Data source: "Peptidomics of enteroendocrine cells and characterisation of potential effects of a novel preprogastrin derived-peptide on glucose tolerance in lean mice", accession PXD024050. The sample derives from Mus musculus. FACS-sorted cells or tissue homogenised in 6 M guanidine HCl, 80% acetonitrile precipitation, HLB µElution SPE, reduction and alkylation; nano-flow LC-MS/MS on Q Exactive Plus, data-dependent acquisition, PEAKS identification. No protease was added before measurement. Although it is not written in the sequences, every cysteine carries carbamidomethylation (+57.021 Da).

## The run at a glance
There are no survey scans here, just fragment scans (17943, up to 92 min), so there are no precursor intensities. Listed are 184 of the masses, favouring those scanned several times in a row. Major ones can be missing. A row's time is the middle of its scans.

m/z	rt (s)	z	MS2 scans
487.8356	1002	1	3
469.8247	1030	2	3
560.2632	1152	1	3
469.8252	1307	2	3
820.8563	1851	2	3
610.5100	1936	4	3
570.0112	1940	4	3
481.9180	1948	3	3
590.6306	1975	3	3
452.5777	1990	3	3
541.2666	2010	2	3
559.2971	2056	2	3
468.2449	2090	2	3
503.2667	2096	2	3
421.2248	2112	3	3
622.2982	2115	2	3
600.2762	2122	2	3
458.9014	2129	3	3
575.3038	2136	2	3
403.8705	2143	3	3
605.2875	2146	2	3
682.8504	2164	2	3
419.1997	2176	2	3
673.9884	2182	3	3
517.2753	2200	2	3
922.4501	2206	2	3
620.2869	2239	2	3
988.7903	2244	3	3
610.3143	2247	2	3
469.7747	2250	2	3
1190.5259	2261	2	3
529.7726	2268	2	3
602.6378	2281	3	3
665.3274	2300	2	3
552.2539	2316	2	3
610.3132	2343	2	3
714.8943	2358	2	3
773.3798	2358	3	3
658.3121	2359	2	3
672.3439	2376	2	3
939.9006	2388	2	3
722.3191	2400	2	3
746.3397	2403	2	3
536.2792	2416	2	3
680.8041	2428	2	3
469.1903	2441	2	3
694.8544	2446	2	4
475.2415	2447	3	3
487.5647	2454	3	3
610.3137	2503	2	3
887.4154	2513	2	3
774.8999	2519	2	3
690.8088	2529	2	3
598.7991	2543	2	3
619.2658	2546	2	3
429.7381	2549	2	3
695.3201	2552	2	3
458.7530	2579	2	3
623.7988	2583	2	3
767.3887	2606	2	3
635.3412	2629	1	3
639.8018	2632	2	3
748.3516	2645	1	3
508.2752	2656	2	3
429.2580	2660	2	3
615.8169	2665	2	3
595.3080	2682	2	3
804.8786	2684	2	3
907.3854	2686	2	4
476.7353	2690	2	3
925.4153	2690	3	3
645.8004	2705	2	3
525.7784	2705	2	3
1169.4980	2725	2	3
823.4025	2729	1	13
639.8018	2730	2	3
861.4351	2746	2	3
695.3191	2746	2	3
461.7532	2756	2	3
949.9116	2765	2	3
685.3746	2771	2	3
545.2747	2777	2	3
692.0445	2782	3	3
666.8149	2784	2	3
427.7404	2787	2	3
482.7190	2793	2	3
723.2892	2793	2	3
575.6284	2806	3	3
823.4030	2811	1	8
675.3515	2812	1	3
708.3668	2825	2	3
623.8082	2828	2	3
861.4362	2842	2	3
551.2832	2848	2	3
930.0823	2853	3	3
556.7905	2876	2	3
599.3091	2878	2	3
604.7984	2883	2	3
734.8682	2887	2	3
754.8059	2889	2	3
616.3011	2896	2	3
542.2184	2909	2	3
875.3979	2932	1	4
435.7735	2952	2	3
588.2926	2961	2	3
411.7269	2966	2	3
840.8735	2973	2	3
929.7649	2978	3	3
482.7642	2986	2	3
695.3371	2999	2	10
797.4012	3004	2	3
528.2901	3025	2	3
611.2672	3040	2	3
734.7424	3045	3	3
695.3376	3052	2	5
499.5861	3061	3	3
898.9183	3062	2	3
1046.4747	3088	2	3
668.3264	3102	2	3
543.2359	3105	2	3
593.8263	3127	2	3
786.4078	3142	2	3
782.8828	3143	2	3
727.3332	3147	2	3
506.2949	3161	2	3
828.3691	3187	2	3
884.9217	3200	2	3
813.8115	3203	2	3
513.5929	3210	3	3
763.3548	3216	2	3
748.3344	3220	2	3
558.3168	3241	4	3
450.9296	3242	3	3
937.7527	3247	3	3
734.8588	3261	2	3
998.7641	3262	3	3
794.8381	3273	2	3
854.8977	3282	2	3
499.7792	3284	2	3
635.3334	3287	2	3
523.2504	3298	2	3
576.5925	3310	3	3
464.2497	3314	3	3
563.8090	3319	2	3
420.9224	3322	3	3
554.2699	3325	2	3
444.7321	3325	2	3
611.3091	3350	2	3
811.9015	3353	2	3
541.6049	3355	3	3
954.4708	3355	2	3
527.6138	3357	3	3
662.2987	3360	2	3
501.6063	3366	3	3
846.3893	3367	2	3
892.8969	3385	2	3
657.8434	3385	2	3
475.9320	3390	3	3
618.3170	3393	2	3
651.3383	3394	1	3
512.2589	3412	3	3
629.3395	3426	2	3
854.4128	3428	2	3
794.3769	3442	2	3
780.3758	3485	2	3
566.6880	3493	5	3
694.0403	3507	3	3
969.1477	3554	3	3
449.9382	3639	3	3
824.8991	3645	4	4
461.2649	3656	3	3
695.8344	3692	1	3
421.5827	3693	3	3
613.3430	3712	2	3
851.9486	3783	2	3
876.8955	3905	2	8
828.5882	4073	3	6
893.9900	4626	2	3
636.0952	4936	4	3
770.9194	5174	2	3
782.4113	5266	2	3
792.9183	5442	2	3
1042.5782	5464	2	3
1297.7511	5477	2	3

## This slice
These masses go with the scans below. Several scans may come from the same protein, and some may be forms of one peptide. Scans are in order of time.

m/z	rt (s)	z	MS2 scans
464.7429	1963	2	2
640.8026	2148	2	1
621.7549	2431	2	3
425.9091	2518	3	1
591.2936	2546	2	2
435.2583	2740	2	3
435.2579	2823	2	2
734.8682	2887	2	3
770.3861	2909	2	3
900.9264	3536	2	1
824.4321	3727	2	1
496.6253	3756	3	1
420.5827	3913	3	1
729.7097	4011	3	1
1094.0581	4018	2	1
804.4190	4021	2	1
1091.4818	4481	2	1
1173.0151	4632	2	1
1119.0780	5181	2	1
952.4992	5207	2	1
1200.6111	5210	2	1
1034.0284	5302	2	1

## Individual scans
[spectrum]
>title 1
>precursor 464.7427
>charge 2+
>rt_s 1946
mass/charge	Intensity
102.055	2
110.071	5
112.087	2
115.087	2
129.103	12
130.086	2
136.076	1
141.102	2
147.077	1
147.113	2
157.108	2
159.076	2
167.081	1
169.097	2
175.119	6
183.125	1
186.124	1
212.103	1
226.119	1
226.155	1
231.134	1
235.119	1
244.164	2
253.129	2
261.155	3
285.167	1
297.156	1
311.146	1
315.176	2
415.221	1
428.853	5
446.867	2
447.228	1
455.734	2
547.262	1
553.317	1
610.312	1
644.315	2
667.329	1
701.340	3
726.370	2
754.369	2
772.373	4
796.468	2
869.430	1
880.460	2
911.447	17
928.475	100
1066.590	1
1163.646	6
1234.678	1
Interpretation: RAGPPMGSR [very likely]
Peaks accounted for: 112.087 [immonium R-NH3], 157.108 [y1-H2O], 175.119 [y1], 231.134 [b5-H2O 2+], 285.167 [b3], 455.734 [p-H2O 2+], 547.262 [y5], 610.312 [b6], 644.315 [y6], 667.329 [b7], 701.340 [y7], 726.370 [a8], 754.369 [b8], 772.373 [y8], 928.475 [p]

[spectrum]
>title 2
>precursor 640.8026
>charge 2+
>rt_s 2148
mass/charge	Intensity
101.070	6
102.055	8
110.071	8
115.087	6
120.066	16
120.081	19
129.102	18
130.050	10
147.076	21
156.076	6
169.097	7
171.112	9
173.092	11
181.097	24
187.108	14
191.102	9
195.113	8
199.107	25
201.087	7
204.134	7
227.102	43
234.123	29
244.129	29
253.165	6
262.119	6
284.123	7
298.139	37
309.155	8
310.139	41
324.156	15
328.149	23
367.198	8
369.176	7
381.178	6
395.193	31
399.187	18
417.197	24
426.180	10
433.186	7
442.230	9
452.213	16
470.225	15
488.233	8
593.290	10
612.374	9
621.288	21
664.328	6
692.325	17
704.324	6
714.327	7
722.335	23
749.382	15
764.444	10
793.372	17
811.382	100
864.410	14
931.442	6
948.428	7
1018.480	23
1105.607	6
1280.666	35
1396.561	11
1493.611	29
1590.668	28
Interpretation: AAPTEPPEAPEAT [near certain]
Peaks accounted for: 102.055 [y1-H2O], 115.087 [a2], 120.066 [y1], 173.092 [y2-H2O], 191.102 [y2], 298.139 [PEA internal], 310.139 [PTE-H2O internal], 324.156 [EPP internal], 328.149 [PTE internal], 369.176 [APEA internal], 395.193 [PPEA internal], 399.187 [y4-H2O], 417.197 [y4], 442.230 [a5], 452.213 [b5-H2O], 470.225 [b5], 488.233 [y5], 621.288 [PPEAPE internal], 664.328 [b7], 714.327 [y7], 793.372 [b8], 811.382 [y8], 864.410 [b9]

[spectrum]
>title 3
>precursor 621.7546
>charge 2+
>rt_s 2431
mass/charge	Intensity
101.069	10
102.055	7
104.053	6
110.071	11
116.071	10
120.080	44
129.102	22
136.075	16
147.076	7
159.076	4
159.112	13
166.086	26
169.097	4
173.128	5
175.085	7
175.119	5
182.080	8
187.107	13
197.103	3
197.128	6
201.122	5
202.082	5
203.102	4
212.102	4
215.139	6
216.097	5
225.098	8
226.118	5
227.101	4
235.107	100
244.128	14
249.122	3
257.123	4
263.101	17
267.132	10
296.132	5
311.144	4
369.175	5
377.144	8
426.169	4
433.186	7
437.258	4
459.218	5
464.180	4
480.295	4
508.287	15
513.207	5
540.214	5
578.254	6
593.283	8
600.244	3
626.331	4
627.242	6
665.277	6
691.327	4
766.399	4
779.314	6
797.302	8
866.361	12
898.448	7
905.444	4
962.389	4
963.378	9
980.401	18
Interpretation: DFNSNSHSSTF [near certain]
Peaks accounted for: 110.071 [immonium H], 120.080 [immonium F], 166.086 [y1], 197.103 [SH-CO internal], 202.082 [NS internal], 225.098 [SH internal], 235.107 [a2], 249.122 [y2-H2O], 263.101 [b2], 267.132 [y2], 377.144 [b3], 426.169 [SNSH internal], 464.180 [b4], 578.254 [y5], 866.361 [y8], 962.389 [y9-H2O], 963.378 [y9-NH3], 980.401 [y9]

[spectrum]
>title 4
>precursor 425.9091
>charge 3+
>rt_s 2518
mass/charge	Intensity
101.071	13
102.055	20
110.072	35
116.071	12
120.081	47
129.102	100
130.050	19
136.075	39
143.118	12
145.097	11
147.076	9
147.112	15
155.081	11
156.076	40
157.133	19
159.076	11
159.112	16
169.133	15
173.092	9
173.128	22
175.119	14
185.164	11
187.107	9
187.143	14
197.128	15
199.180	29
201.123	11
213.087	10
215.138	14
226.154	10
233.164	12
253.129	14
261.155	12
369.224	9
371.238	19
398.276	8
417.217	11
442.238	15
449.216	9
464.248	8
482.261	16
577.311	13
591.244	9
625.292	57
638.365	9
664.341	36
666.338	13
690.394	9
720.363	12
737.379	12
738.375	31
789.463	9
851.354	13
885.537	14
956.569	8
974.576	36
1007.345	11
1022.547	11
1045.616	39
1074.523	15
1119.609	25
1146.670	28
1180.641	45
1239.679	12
Interpretation: (ac)-STAGKVIKCKAA [near certain]
Peaks accounted for: 102.055 [a1], 130.050 [b1], 145.097 [y3 2+], 213.087 [b2-H2O], 449.216 [y4], 577.311 [y5], 690.394 [y6], 789.463 [y7], 974.576 [y9], 1045.616 [y10], 1146.670 [y11]

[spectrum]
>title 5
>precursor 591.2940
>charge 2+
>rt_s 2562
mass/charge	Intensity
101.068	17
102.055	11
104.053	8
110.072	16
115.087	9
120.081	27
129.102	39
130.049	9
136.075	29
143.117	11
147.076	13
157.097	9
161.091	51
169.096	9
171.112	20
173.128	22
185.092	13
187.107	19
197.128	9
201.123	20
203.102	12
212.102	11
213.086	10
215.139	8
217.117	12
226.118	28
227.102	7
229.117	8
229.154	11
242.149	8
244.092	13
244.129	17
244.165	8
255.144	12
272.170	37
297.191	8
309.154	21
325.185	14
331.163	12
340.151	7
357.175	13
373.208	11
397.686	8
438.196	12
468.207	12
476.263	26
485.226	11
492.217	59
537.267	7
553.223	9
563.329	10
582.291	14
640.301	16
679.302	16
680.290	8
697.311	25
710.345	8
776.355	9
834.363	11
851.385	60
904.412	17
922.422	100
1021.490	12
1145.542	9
Interpretation: QLDQPDPGAVAA [near certain]
Peaks accounted for: 161.091 [y2], 226.118 [PGA internal], 242.149 [b2], 325.185 [PGAV internal], 340.151 [b3-NH3], 357.175 [b3], 438.196 [QPDP internal], 468.207 [b4-NH3], 537.267 [PDPGAV internal], 582.291 [b5], 679.302 [b6-H2O], 680.290 [b6-NH3], 697.311 [b6], 776.355 [b7-H2O], 834.363 [b8-NH3], 851.385 [b8], 904.412 [b9-H2O], 922.422 [b9], 1021.490 [b10]

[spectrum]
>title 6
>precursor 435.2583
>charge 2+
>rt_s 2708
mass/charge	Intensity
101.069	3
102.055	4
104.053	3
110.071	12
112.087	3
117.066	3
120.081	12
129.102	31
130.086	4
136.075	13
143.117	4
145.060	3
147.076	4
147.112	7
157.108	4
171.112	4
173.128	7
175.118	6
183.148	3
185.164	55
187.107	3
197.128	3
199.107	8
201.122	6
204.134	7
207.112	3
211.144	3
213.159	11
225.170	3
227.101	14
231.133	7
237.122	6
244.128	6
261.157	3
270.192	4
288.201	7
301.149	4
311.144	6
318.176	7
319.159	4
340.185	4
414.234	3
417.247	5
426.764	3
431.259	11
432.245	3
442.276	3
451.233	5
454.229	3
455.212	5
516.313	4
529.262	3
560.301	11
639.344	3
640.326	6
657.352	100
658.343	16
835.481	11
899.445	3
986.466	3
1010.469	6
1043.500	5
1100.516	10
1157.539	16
Interpretation: VIPELNGK [near certain]
Peaks accounted for: 102.055 [immonium E], 129.102 [y1-H2O], 130.086 [y1-NH3], 147.112 [y1], 183.148 [IP-CO internal], 185.164 [a2], 187.107 [y2-NH3], 199.107 [PE-CO internal], 204.134 [y2], 211.144 [IP internal], 213.159 [b2], 227.101 [PE internal], 301.149 [y3-NH3], 318.176 [y3], 340.185 [IPE internal], 414.234 [y4-NH3], 431.259 [y4], 454.229 [PELN internal], 560.301 [y5], 639.344 [y6-H2O], 640.326 [y6-NH3], 657.352 [y6]

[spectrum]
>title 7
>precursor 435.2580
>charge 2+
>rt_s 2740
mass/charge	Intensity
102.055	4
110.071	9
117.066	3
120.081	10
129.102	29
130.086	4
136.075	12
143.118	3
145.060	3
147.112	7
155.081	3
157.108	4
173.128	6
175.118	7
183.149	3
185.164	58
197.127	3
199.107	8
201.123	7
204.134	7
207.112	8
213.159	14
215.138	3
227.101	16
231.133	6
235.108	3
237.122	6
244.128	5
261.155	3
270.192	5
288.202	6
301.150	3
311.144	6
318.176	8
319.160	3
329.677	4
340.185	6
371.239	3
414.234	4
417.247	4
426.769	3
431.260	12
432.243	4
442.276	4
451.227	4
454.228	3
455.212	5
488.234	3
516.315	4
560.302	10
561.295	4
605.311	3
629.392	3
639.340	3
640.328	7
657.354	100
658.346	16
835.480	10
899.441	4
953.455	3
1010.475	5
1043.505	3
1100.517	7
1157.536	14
Same precursor as scan 6. Recurring here: that scan's b2, y1, y2, y3, y4, y5 and y6.
Interpretation: VIPELNGK [near certain]
Peaks accounted for: 102.055 [immonium E], 129.102 [y1-H2O], 130.086 [y1-NH3], 147.112 [y1], 185.164 [a2], 199.107 [PE-CO internal], 204.134 [y2], 213.159 [b2], 227.101 [PE internal], 301.150 [y3-NH3], 318.176 [y3], 340.185 [IPE internal], 414.234 [y4-NH3], 431.260 [y4], 454.228 [PELN internal], 560.302 [y5], 639.340 [y6-H2O], 640.328 [y6-NH3], 657.354 [y6]

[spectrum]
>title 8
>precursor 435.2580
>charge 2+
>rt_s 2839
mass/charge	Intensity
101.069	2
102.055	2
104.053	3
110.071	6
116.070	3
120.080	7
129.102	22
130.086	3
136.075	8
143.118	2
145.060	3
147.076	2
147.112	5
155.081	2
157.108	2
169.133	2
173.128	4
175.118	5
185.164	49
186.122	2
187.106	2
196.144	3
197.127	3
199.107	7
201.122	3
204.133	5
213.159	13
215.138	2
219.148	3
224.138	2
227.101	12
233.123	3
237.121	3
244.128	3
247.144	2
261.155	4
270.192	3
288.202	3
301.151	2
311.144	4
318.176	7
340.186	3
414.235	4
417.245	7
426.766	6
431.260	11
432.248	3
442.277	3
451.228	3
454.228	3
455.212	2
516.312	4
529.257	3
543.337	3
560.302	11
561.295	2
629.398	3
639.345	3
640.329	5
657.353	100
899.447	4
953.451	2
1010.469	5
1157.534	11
The same precursor as scan 7, but 2 min later. The peaks in common include scan 7's b2, y1, y2, y3, y4, y5 and y6.
Interpretation: VIPELNGK [near certain]
Peaks accounted for: 102.055 [immonium E], 129.102 [y1-H2O], 130.086 [y1-NH3], 147.112 [y1], 185.164 [a2], 186.122 [y2-H2O], 187.106 [y2-NH3], 199.107 [PE-CO internal], 204.133 [y2], 213.159 [b2], 227.101 [PE internal], 301.151 [y3-NH3], 318.176 [y3], 340.186 [IPE internal], 414.235 [y4-NH3], 431.260 [y4], 454.228 [PELN internal], 560.302 [y5], 639.345 [y6-H2O], 640.329 [y6-NH3], 657.353 [y6]

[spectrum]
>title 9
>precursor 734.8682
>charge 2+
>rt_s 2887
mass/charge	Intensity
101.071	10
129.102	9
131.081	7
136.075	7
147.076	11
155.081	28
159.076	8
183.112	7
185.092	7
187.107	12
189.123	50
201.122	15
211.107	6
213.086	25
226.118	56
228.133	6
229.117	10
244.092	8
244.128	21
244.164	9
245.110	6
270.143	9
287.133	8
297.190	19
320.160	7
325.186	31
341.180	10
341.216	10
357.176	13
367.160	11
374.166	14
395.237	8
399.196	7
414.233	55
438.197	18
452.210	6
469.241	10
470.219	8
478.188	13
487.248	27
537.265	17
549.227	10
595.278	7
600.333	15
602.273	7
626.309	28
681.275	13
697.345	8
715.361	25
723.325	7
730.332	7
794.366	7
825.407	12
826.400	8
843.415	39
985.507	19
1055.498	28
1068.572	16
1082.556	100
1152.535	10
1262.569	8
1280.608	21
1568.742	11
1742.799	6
Interpretation: ISSAQLDQPDPGAVA [near certain]
Peaks accounted for: 101.071 [immonium Q], 183.112 [b2-H2O], 189.123 [y2], 201.122 [b2], 226.118 [PGA internal], 228.133 [GAV internal], 270.143 [b3-H2O], 287.133 [SAQ internal], 325.186 [PGAV internal], 341.180 [b4-H2O], 357.176 [QLD internal], 367.160 [PDPG internal], 374.166 [SSAQ internal], 414.233 [y5], 438.197 [QPDP internal], 469.241 [b5-H2O], 470.219 [b5-NH3], 487.248 [b5], 537.265 [PDPGAV internal], 600.333 [b6], 626.309 [y7], 697.345 [b7-H2O], 715.361 [b7], 825.407 [b8-H2O], 826.400 [b8-NH3], 843.415 [b8], 1055.498 [b10], 1152.535 [b11], 1280.608 [b13]

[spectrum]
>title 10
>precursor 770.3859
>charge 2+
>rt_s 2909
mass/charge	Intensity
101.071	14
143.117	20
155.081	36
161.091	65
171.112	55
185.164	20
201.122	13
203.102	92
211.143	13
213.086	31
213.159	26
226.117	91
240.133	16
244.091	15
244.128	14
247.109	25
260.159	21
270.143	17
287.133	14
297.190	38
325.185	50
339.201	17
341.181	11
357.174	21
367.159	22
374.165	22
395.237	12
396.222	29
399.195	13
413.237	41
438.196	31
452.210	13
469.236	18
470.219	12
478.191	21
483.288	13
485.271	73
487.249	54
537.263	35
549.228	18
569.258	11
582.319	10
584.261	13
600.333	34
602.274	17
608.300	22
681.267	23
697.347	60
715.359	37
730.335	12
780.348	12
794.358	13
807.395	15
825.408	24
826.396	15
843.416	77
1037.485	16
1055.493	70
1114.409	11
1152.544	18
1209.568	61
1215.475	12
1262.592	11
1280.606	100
Compared with scan 9, this peptide measures about 71.04 Da heavier. The peaks in common include that scan's b2, b5, b6, b7, b8, b10, b11 and b13. Moved by the same mass: that scan's y2 to 260.159 (y3 here), y5 to 485.271 (y6 here), y7 to 697.347 (y8 here).
Interpretation: ISSAQLDQPDPGAVAA [near certain]
Peaks accounted for: 101.071 [immonium Q], 143.117 [AV-CO internal], 155.081 [PG internal], 161.091 [y2], 171.112 [AV internal], 201.122 [b2], 213.086 [PD internal], 226.117 [QP internal], 244.091 [DQ internal], 260.159 [y3], 270.143 [b3-H2O], 287.133 [SAQ internal], 325.185 [PGAV internal], 341.181 [b4-H2O], 357.174 [QLD internal], 367.159 [PDPG internal], 374.165 [SSAQ internal], 396.222 [PGAVA internal], 438.196 [QPDP internal], 469.236 [b5-H2O], 470.219 [b5-NH3], 485.271 [y6], 487.249 [b5], 537.263 [PDPGAV internal], 582.319 [b6-H2O], 600.333 [b6], 697.347 [y8], 715.359 [b7], 807.395 [y9-H2O], 825.408 [y9], 826.396 [b8-NH3], 843.416 [b8], 1037.485 [b10-H2O], 1055.493 [b10], 1152.544 [b11], 1209.568 [b12], 1262.592 [b13-H2O], 1280.606 [b13]

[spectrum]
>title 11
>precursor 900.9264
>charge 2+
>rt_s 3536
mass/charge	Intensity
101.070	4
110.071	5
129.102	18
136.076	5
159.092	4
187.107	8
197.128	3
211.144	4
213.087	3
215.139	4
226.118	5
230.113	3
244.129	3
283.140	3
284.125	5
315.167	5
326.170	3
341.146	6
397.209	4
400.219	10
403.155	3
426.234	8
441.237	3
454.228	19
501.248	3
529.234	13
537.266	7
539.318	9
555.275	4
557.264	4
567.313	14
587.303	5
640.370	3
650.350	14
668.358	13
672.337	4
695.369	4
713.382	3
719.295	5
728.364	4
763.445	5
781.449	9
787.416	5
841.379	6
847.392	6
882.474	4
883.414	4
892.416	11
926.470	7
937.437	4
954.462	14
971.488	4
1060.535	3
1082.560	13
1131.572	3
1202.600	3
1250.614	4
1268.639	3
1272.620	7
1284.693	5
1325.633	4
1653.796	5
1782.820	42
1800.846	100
Interpretation: QERDPTNIKWGEAGAE [very likely]
Peaks accounted for: 101.070 [a1], 159.092 [immonium W], 230.113 [a2], 529.234 [b4], 719.295 [y7], 841.379 [b7], 847.392 [y8], 892.416 [p-NH3 2+], 926.470 [a8], 937.437 [b8-NH3], 954.462 [b8], 1082.560 [b9], 1268.639 [b10], 1272.620 [y12], 1653.796 [b15], 1800.846 [p]

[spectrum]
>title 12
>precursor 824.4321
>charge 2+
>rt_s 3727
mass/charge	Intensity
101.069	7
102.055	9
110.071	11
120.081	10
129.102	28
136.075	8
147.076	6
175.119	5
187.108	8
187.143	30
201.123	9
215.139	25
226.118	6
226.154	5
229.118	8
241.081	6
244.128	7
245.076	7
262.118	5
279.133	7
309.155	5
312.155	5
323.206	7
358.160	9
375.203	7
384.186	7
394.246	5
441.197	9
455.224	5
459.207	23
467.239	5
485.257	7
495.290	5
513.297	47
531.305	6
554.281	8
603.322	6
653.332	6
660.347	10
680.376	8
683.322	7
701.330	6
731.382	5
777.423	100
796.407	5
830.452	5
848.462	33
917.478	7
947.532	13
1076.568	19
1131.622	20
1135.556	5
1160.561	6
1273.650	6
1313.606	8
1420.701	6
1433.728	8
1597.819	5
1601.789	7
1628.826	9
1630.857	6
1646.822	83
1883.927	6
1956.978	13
Interpretation: TIEDIEVAPPKAHEV [near certain]
Peaks accounted for: 102.055 [immonium E], 110.071 [immonium H], 187.143 [a2], 215.139 [b2], 226.154 [PK internal], 229.118 [y2-H2O], 245.076 [ED internal], 323.206 [PPK internal], 358.160 [IED internal], 384.186 [y3], 394.246 [APPK internal], 441.197 [b4-H2O], 455.224 [y4], 459.207 [b4], 531.305 [PPKAH internal], 554.281 [b5-H2O], 660.347 [PPKAHE internal], 680.376 [y6], 683.322 [b6-H2O], 701.330 [b6], 777.423 [y7], 830.452 [y8-H2O], 848.462 [y8], 947.532 [y9], 1076.568 [y10], 1433.728 [y13]

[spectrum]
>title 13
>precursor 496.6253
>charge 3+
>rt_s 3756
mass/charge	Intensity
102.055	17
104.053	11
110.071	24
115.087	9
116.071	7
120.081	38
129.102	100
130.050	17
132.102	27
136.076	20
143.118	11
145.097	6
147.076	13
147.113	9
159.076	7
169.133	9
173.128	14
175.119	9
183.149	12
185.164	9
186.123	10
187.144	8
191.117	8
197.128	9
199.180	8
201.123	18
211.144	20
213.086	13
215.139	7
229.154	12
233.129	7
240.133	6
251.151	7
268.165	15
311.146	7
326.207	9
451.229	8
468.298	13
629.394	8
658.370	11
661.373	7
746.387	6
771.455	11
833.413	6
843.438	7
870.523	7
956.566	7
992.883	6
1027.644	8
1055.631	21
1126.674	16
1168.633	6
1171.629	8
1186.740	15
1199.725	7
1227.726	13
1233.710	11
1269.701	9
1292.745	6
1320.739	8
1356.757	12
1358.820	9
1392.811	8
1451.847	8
Against scan 4, the neutral mass is about 212.15 Da heavier. Shared peaks include that scan's b1. Shifted by that mass: that scan's y4 to 661.373 (y6 here), y9 to 1186.740 (y11 here), y11 to 1358.820 (y13 here).
Interpretation: (ac)-STAGKVIKCKAAVL [very likely]
Peaks accounted for: 102.055 [a1], 130.050 [b1], 132.102 [y1], 213.086 [b2-H2O], 629.394 [y12 2+], 661.373 [y6], 1168.633 [b11-H2O], 1186.740 [y11], 1356.757 [b13], 1358.820 [y13]

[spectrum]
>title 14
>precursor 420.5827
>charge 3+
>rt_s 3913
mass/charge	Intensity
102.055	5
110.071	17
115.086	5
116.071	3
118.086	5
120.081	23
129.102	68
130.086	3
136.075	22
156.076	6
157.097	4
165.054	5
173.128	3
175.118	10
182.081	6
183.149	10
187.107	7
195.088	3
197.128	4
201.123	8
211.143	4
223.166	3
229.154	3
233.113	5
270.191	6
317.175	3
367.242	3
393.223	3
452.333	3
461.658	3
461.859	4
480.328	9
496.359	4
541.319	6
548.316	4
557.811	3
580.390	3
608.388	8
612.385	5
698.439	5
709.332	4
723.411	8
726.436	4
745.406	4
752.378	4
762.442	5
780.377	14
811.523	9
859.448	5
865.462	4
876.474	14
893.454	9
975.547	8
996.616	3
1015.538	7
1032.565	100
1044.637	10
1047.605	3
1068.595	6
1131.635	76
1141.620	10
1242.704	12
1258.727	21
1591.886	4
Interpretation: KVGVNGFGRIGR [near certain]
Peaks accounted for: 120.081 [immonium F], 129.102 [VG-CO internal], 157.097 [VG internal], 175.118 [y1], 211.143 [b2-NH3], 270.191 [RI internal], 541.319 [y5-NH3], 557.811 [y11-NH3 2+], 745.406 [y7-NH3], 762.442 [y7], 859.448 [y8-NH3], 876.474 [y8], 975.547 [y9], 1015.538 [y10-NH3], 1032.565 [y10], 1068.595 [b11-NH3], 1131.635 [y11]

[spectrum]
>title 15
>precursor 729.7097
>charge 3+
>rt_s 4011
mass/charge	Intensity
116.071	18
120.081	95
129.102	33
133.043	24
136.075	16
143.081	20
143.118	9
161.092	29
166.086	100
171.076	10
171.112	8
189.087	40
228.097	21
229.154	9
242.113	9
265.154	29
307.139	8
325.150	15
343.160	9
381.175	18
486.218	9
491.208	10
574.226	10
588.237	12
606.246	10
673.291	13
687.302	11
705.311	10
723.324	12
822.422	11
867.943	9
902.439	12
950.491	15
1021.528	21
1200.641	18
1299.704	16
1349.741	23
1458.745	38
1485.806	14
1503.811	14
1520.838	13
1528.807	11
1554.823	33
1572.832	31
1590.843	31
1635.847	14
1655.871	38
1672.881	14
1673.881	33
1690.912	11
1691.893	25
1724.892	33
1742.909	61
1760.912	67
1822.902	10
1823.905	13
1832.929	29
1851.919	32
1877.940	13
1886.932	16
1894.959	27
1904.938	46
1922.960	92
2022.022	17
Interpretation: STGYGSAVKVAKVTPGSTCAVF [near certain]
Peaks accounted for: 120.081 [immonium F], 133.043 [immonium C(cam)], 136.075 [immonium Y], 143.118 [AV-CO internal], 161.092 [a2], 166.086 [y1], 171.076 [b2-H2O], 171.112 [AV internal], 189.087 [b2], 228.097 [b3-H2O], 242.113 [PGS internal], 265.154 [y2], 343.160 [TPGS internal], 574.226 [PGSTCA internal], 606.246 [b7-H2O], 705.311 [b8-H2O], 723.324 [b8], 950.491 [b10], 1021.528 [b11], 1349.741 [b14], 1485.806 [b16-H2O], 1503.811 [b16], 1572.832 [b17-H2O], 1590.843 [b17], 1673.881 [b18-H2O], 1691.893 [b18], 1851.919 [b19], 1894.959 [a20], 1904.938 [b20-H2O], 1922.960 [b20], 2022.022 [b21]

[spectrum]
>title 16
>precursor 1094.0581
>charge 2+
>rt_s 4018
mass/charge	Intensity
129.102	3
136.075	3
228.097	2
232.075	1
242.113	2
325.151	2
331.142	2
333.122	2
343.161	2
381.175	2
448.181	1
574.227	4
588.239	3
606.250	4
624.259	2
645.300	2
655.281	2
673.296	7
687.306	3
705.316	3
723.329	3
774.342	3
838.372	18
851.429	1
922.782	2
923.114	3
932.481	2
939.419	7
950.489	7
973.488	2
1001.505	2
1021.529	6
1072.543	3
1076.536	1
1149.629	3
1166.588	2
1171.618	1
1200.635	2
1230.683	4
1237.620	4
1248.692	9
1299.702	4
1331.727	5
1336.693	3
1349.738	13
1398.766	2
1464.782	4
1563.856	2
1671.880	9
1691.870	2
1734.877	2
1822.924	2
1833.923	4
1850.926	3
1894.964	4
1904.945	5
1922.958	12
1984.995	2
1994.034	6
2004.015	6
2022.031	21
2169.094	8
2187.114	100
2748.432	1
The same neutral mass as scan 15, at another charge and at about the same time. Shared peaks include scan 15's b8, b10, b11, b14, b18, b20 and b21.
Interpretation: STGYGSAVKVAKVTPGSTCAVF [near certain]
Peaks accounted for: 136.075 [immonium Y], 228.097 [b3-H2O], 232.075 [CA internal], 242.113 [PGS internal], 331.142 [CAV internal], 333.122 [TCA internal], 343.161 [TPGS internal], 448.181 [b5-H2O], 574.227 [PGSTCA internal], 606.250 [b7-H2O], 624.259 [b7], 705.316 [b8-H2O], 723.329 [b8], 838.372 [y8], 851.429 [b9], 932.481 [b10-H2O], 939.419 [y9], 950.489 [b10], 1021.529 [b11], 1149.629 [b12], 1166.588 [y11], 1230.683 [b13-H2O], 1237.620 [y12], 1248.692 [b13], 1331.727 [b14-H2O], 1336.693 [y13], 1349.738 [b14], 1464.782 [y14], 1563.856 [y15], 1691.870 [b18], 1833.923 [b19-H2O], 1894.964 [a20], 1904.945 [b20-H2O], 1922.958 [b20], 1994.034 [a21], 2004.015 [b21-H2O], 2022.031 [b21], 2187.114 [p]

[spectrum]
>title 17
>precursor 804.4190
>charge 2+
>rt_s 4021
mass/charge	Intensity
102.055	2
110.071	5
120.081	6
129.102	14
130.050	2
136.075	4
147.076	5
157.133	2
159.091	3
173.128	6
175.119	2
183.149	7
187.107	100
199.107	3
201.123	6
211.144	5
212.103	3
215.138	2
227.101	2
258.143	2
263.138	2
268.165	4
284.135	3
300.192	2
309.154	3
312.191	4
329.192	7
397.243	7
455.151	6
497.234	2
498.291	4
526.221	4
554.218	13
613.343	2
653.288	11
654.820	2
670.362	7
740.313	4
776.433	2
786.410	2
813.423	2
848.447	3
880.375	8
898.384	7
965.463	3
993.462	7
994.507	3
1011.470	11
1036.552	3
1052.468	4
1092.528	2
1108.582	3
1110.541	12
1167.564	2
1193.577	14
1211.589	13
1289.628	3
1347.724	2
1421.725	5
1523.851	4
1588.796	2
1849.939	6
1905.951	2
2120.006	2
Interpretation: SDDHVVSGTLVTPLPA [near certain]
Peaks accounted for: 110.071 [immonium H], 173.128 [VT-CO internal], 183.149 [PL-CO internal], 187.107 [y2], 199.107 [TP internal], 201.123 [VT internal], 211.144 [PL internal], 215.138 [TL internal], 300.192 [y3], 312.191 [TPL internal], 397.243 [y4], 455.151 [b4], 497.234 [b10-H2O 2+], 498.291 [y5], 526.221 [a5], 554.218 [b5], 653.288 [b6], 654.820 [b13 2+], 740.313 [b7], 880.375 [b9-H2O], 898.384 [b9], 993.462 [b10-H2O], 1011.470 [b10], 1092.528 [b11-H2O], 1110.541 [b11], 1193.577 [b12-H2O], 1211.589 [b12], 1421.725 [b14]

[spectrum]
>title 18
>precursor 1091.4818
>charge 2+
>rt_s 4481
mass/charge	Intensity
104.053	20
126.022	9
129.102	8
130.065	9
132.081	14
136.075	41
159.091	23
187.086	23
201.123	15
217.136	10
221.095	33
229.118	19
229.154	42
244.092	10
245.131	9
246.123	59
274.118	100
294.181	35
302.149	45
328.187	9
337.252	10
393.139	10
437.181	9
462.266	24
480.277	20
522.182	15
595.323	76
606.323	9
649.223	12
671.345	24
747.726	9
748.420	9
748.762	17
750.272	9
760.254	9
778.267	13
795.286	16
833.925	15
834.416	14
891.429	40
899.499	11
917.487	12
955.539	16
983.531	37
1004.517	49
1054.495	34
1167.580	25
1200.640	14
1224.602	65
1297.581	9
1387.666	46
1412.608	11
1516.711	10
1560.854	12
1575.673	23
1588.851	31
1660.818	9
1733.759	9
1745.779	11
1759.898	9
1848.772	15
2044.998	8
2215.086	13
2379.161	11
Interpretation: SWYDNEYGYSNRVVDLMA [near certain]
Peaks accounted for: 104.053 [immonium M], 136.075 [immonium Y], 159.091 [immonium W], 201.123 [DL-CO internal], 217.136 [LM-CO internal], 221.095 [y2], 229.118 [DL internal], 244.092 [NE internal], 245.131 [LM internal], 246.123 [a2], 274.118 [b2], 328.187 [VDL internal], 393.139 [YDN internal], 437.181 [b3], 522.182 [YDNE internal], 649.223 [b5-NH3], 778.267 [b6-NH3], 795.286 [b6], 917.487 [y8], 1004.517 [y9], 1167.580 [y10], 1224.602 [y11], 1387.666 [y12], 1516.711 [y13], 1733.759 [b14], 1745.779 [y15], 1848.772 [b15]

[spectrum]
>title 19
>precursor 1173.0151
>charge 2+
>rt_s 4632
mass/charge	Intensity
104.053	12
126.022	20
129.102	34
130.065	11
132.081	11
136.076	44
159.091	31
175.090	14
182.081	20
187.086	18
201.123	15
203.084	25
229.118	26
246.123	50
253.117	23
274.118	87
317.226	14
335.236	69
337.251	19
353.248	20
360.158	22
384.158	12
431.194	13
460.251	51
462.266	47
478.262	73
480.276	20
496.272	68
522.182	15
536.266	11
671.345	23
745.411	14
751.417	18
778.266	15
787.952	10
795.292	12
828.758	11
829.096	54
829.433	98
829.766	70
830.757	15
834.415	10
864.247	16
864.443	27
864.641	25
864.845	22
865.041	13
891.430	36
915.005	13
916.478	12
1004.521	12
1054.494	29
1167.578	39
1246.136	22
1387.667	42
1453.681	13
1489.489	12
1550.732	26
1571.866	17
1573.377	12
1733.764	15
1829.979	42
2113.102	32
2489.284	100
Against scan 18, the neutral mass is about 163.07 Da heavier. Shared peaks include that scan's b2, b6 and b14. Moved by the same mass: scan 18's y2 to 384.158 (y3 here), y9 to 1167.578 (y10 here), y11 to 1387.667 (y12 here), y12 to 1550.732 (y13 here).
Interpretation: SWYDNEYGYSNRVVDLMAY [very likely]
Peaks accounted for: 104.053 [immonium M], 136.076 [immonium Y], 159.091 [immonium W], 182.081 [y1], 246.123 [a2], 253.117 [y2], 274.118 [b2], 360.158 [DLM internal], 384.158 [y3], 431.194 [DLMA internal], 522.182 [YDNE internal], 778.266 [b6-NH3], 795.292 [b6], 1167.578 [y10], 1387.667 [y12], 1550.732 [y13], 1733.764 [b14]

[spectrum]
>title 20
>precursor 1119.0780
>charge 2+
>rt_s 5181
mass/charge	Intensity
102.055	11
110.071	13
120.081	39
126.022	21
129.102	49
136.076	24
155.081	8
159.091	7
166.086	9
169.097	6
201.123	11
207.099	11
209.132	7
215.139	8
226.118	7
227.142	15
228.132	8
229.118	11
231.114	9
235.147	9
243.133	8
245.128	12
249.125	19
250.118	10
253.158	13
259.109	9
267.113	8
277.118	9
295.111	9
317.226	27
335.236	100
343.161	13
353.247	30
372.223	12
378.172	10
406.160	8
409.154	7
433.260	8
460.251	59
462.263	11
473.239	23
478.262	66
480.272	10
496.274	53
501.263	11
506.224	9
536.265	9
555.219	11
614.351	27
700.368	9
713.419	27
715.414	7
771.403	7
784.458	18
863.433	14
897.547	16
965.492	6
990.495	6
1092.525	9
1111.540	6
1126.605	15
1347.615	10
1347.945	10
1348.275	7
Interpretation: SGKVEIVAINDPFIDLNYMV [very likely]
Peaks accounted for: 102.055 [immonium E], 120.081 [immonium F], 136.076 [immonium Y], 231.114 [y2-H2O], 249.125 [y2], 343.161 [IND internal], 372.223 [b4], 409.154 [NYM internal], 473.239 [DPFI internal], 501.263 [b5], 506.224 [DLNY internal], 614.351 [b6], 700.368 [PFIDLN internal], 713.419 [b7], 784.458 [b8], 897.547 [b9], 1111.540 [y9], 1126.605 [b11]

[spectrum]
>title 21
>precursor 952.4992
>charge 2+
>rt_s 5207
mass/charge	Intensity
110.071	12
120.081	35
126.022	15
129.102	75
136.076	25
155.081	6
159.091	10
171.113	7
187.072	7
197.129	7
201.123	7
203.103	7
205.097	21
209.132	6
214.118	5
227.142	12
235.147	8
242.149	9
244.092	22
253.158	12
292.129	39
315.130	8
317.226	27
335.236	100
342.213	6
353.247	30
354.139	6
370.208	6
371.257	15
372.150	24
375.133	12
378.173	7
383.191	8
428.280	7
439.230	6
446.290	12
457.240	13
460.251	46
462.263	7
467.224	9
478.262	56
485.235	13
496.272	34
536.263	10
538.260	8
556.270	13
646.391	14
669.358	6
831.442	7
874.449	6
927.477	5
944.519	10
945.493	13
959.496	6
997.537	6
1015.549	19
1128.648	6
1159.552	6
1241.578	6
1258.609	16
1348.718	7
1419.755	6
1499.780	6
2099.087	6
Interpretation: DAGAGIALNDNFVKLISW [near certain]
Peaks accounted for: 120.081 [immonium F], 159.091 [immonium W], 187.072 [b2], 205.097 [y1], 242.149 [AGI internal], 244.092 [b3], 292.129 [y2], 315.130 [b4], 354.139 [b5-H2O], 372.150 [b5], 457.240 [a6], 467.224 [b6-H2O], 485.235 [b6], 538.260 [b7-H2O], 556.270 [b7], 646.391 [y5], 669.358 [b8], 1241.578 [b13-NH3], 1258.609 [b13], 1348.718 [y11], 1419.755 [y12], 1499.780 [b15]

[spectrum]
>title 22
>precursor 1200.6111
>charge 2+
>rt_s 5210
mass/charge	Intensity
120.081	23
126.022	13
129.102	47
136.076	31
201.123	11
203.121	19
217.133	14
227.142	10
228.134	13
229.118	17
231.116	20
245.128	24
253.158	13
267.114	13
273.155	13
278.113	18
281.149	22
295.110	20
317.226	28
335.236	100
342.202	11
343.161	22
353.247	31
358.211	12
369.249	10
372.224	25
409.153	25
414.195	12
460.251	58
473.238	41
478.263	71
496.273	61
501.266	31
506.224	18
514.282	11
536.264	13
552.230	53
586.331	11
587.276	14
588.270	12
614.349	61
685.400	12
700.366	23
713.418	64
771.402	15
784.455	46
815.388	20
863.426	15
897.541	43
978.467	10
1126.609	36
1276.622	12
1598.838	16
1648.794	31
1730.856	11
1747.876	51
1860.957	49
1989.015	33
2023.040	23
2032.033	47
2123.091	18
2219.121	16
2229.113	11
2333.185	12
Relative to scan 20, the neutral mass is about 163.07 Da heavier. The peaks in common include that scan's b4, b5, b6, b7, b8, b9 and b11.
Interpretation: SGKVEIVAINDPFIDLNYMVY [near certain]
Peaks accounted for: 120.081 [immonium F], 136.076 [immonium Y], 273.155 [b3], 281.149 [y2], 342.202 [VEI internal], 343.161 [IND internal], 358.211 [PFI internal], 372.224 [b4], 409.153 [NYM internal], 414.195 [AIND internal], 473.238 [DPFI internal], 501.266 [b5], 506.224 [DLNY internal], 614.349 [b6], 700.366 [PFIDLN internal], 713.418 [b7], 784.455 [b8], 897.541 [b9], 1126.609 [b11], 1598.838 [b15], 1989.015 [b18], 2219.121 [b20]

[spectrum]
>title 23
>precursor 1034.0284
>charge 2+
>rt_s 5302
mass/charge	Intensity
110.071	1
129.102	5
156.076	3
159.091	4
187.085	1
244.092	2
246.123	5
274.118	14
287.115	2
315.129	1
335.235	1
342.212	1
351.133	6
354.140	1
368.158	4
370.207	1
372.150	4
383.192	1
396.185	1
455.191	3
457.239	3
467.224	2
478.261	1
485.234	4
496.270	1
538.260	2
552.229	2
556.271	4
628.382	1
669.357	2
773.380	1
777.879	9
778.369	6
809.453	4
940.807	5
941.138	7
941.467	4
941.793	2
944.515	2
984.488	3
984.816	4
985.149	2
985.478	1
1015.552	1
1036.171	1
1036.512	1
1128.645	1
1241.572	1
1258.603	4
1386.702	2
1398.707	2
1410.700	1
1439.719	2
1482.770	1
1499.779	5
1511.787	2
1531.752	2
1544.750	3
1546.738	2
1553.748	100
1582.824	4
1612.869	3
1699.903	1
Compared with scan 21, this peptide measures about 163.06 Da heavier. Shared peaks include scan 21's b3, b4, b5, b6, b7, b8, b13 and b15. Shifted by that mass: that scan's y1 to 368.158 (y2 here), y2 to 455.191 (y3 here), y5 to 809.453 (y6 here), y11 to 1511.787 (y12 here), y12 to 1582.824 (y13 here).
Interpretation: DAGAGIALNDNFVKLISWY [near certain]
Peaks accounted for: 159.091 [immonium W], 244.092 [b3], 315.129 [b4], 354.140 [b5-H2O], 368.158 [y2], 372.150 [b5], 455.191 [y3], 457.239 [a6], 467.224 [b6-H2O], 485.234 [b6], 538.260 [b7-H2O], 556.271 [b7], 669.357 [b8], 809.453 [y6], 1241.572 [b13-NH3], 1258.603 [b13], 1386.702 [b14], 1398.707 [y11], 1482.770 [b15-NH3], 1499.779 [b15], 1511.787 [y12], 1582.824 [y13], 1612.869 [b16], 1699.903 [b17]

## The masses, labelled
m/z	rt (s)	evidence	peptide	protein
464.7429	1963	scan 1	RAGPPMGSR	Eif4h
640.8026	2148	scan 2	AAPTEPPEAPEAT	Tkfc
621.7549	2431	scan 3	DFNSNSHSSTF	Gapdh
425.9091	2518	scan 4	(ac)-STAGKVIKCKAA	Adh1
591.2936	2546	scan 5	QLDQPDPGAVAA	Tkfc
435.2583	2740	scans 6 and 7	VIPELNGK	Gapdh
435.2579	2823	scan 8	VIPELNGK	Gapdh
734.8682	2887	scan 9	ISSAQLDQPDPGAVA	Tkfc
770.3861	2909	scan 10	ISSAQLDQPDPGAVAA	Tkfc
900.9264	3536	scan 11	QERDPTNIKWGEAGAE	Gapdh
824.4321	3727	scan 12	TIEDIEVAPPKAHEV	Adh1
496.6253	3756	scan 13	(ac)-STAGKVIKCKAAVL	Adh1
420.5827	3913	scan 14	KVGVNGFGRIGR	Gapdh
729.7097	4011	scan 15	STGYGSAVKVAKVTPGSTCAVF	Adh1
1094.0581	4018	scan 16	STGYGSAVKVAKVTPGSTCAVF	Adh1
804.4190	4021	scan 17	SDDHVVSGTLVTPLPA	Adh1
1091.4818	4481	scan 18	SWYDNEYGYSNRVVDLMA	Gapdh
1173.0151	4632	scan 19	SWYDNEYGYSNRVVDLMAY	Gapdh
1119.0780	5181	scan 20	SGKVEIVAINDPFIDLNYMV	Gapdh
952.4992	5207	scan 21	DAGAGIALNDNFVKLISW	Gapdh
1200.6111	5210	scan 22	SGKVEIVAINDPFIDLNYMVY	Gapdh
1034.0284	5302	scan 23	DAGAGIALNDNFVKLISWY	Gapdh

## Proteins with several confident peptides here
- Scans 2, 5, 9 and 10: 4 peptides of Triokinase/FMN cyclase (Tkfc, Q8VC30). These scans cover residues 352-364 and 547-562 of its 578 residues.
- Scans 3, 6, 7, 8, 11, 14, 18, 19, 20, 21, 22 and 23: 10 peptides of Glyceraldehyde-3-phosphate dehydrogenase (Gapdh, P16858). These scans cover residues 3-14, 23-43, 76-91, 218-225 and 283-328 of its 333 residues.
- Scans 4, 12, 13, 15, 16 and 17: 5 peptides of Alcohol dehydrogenase 1 (Adh1, P00329). These scans cover residues 2-15, 23-37, 49-64 and 178-199 of its 375 residues.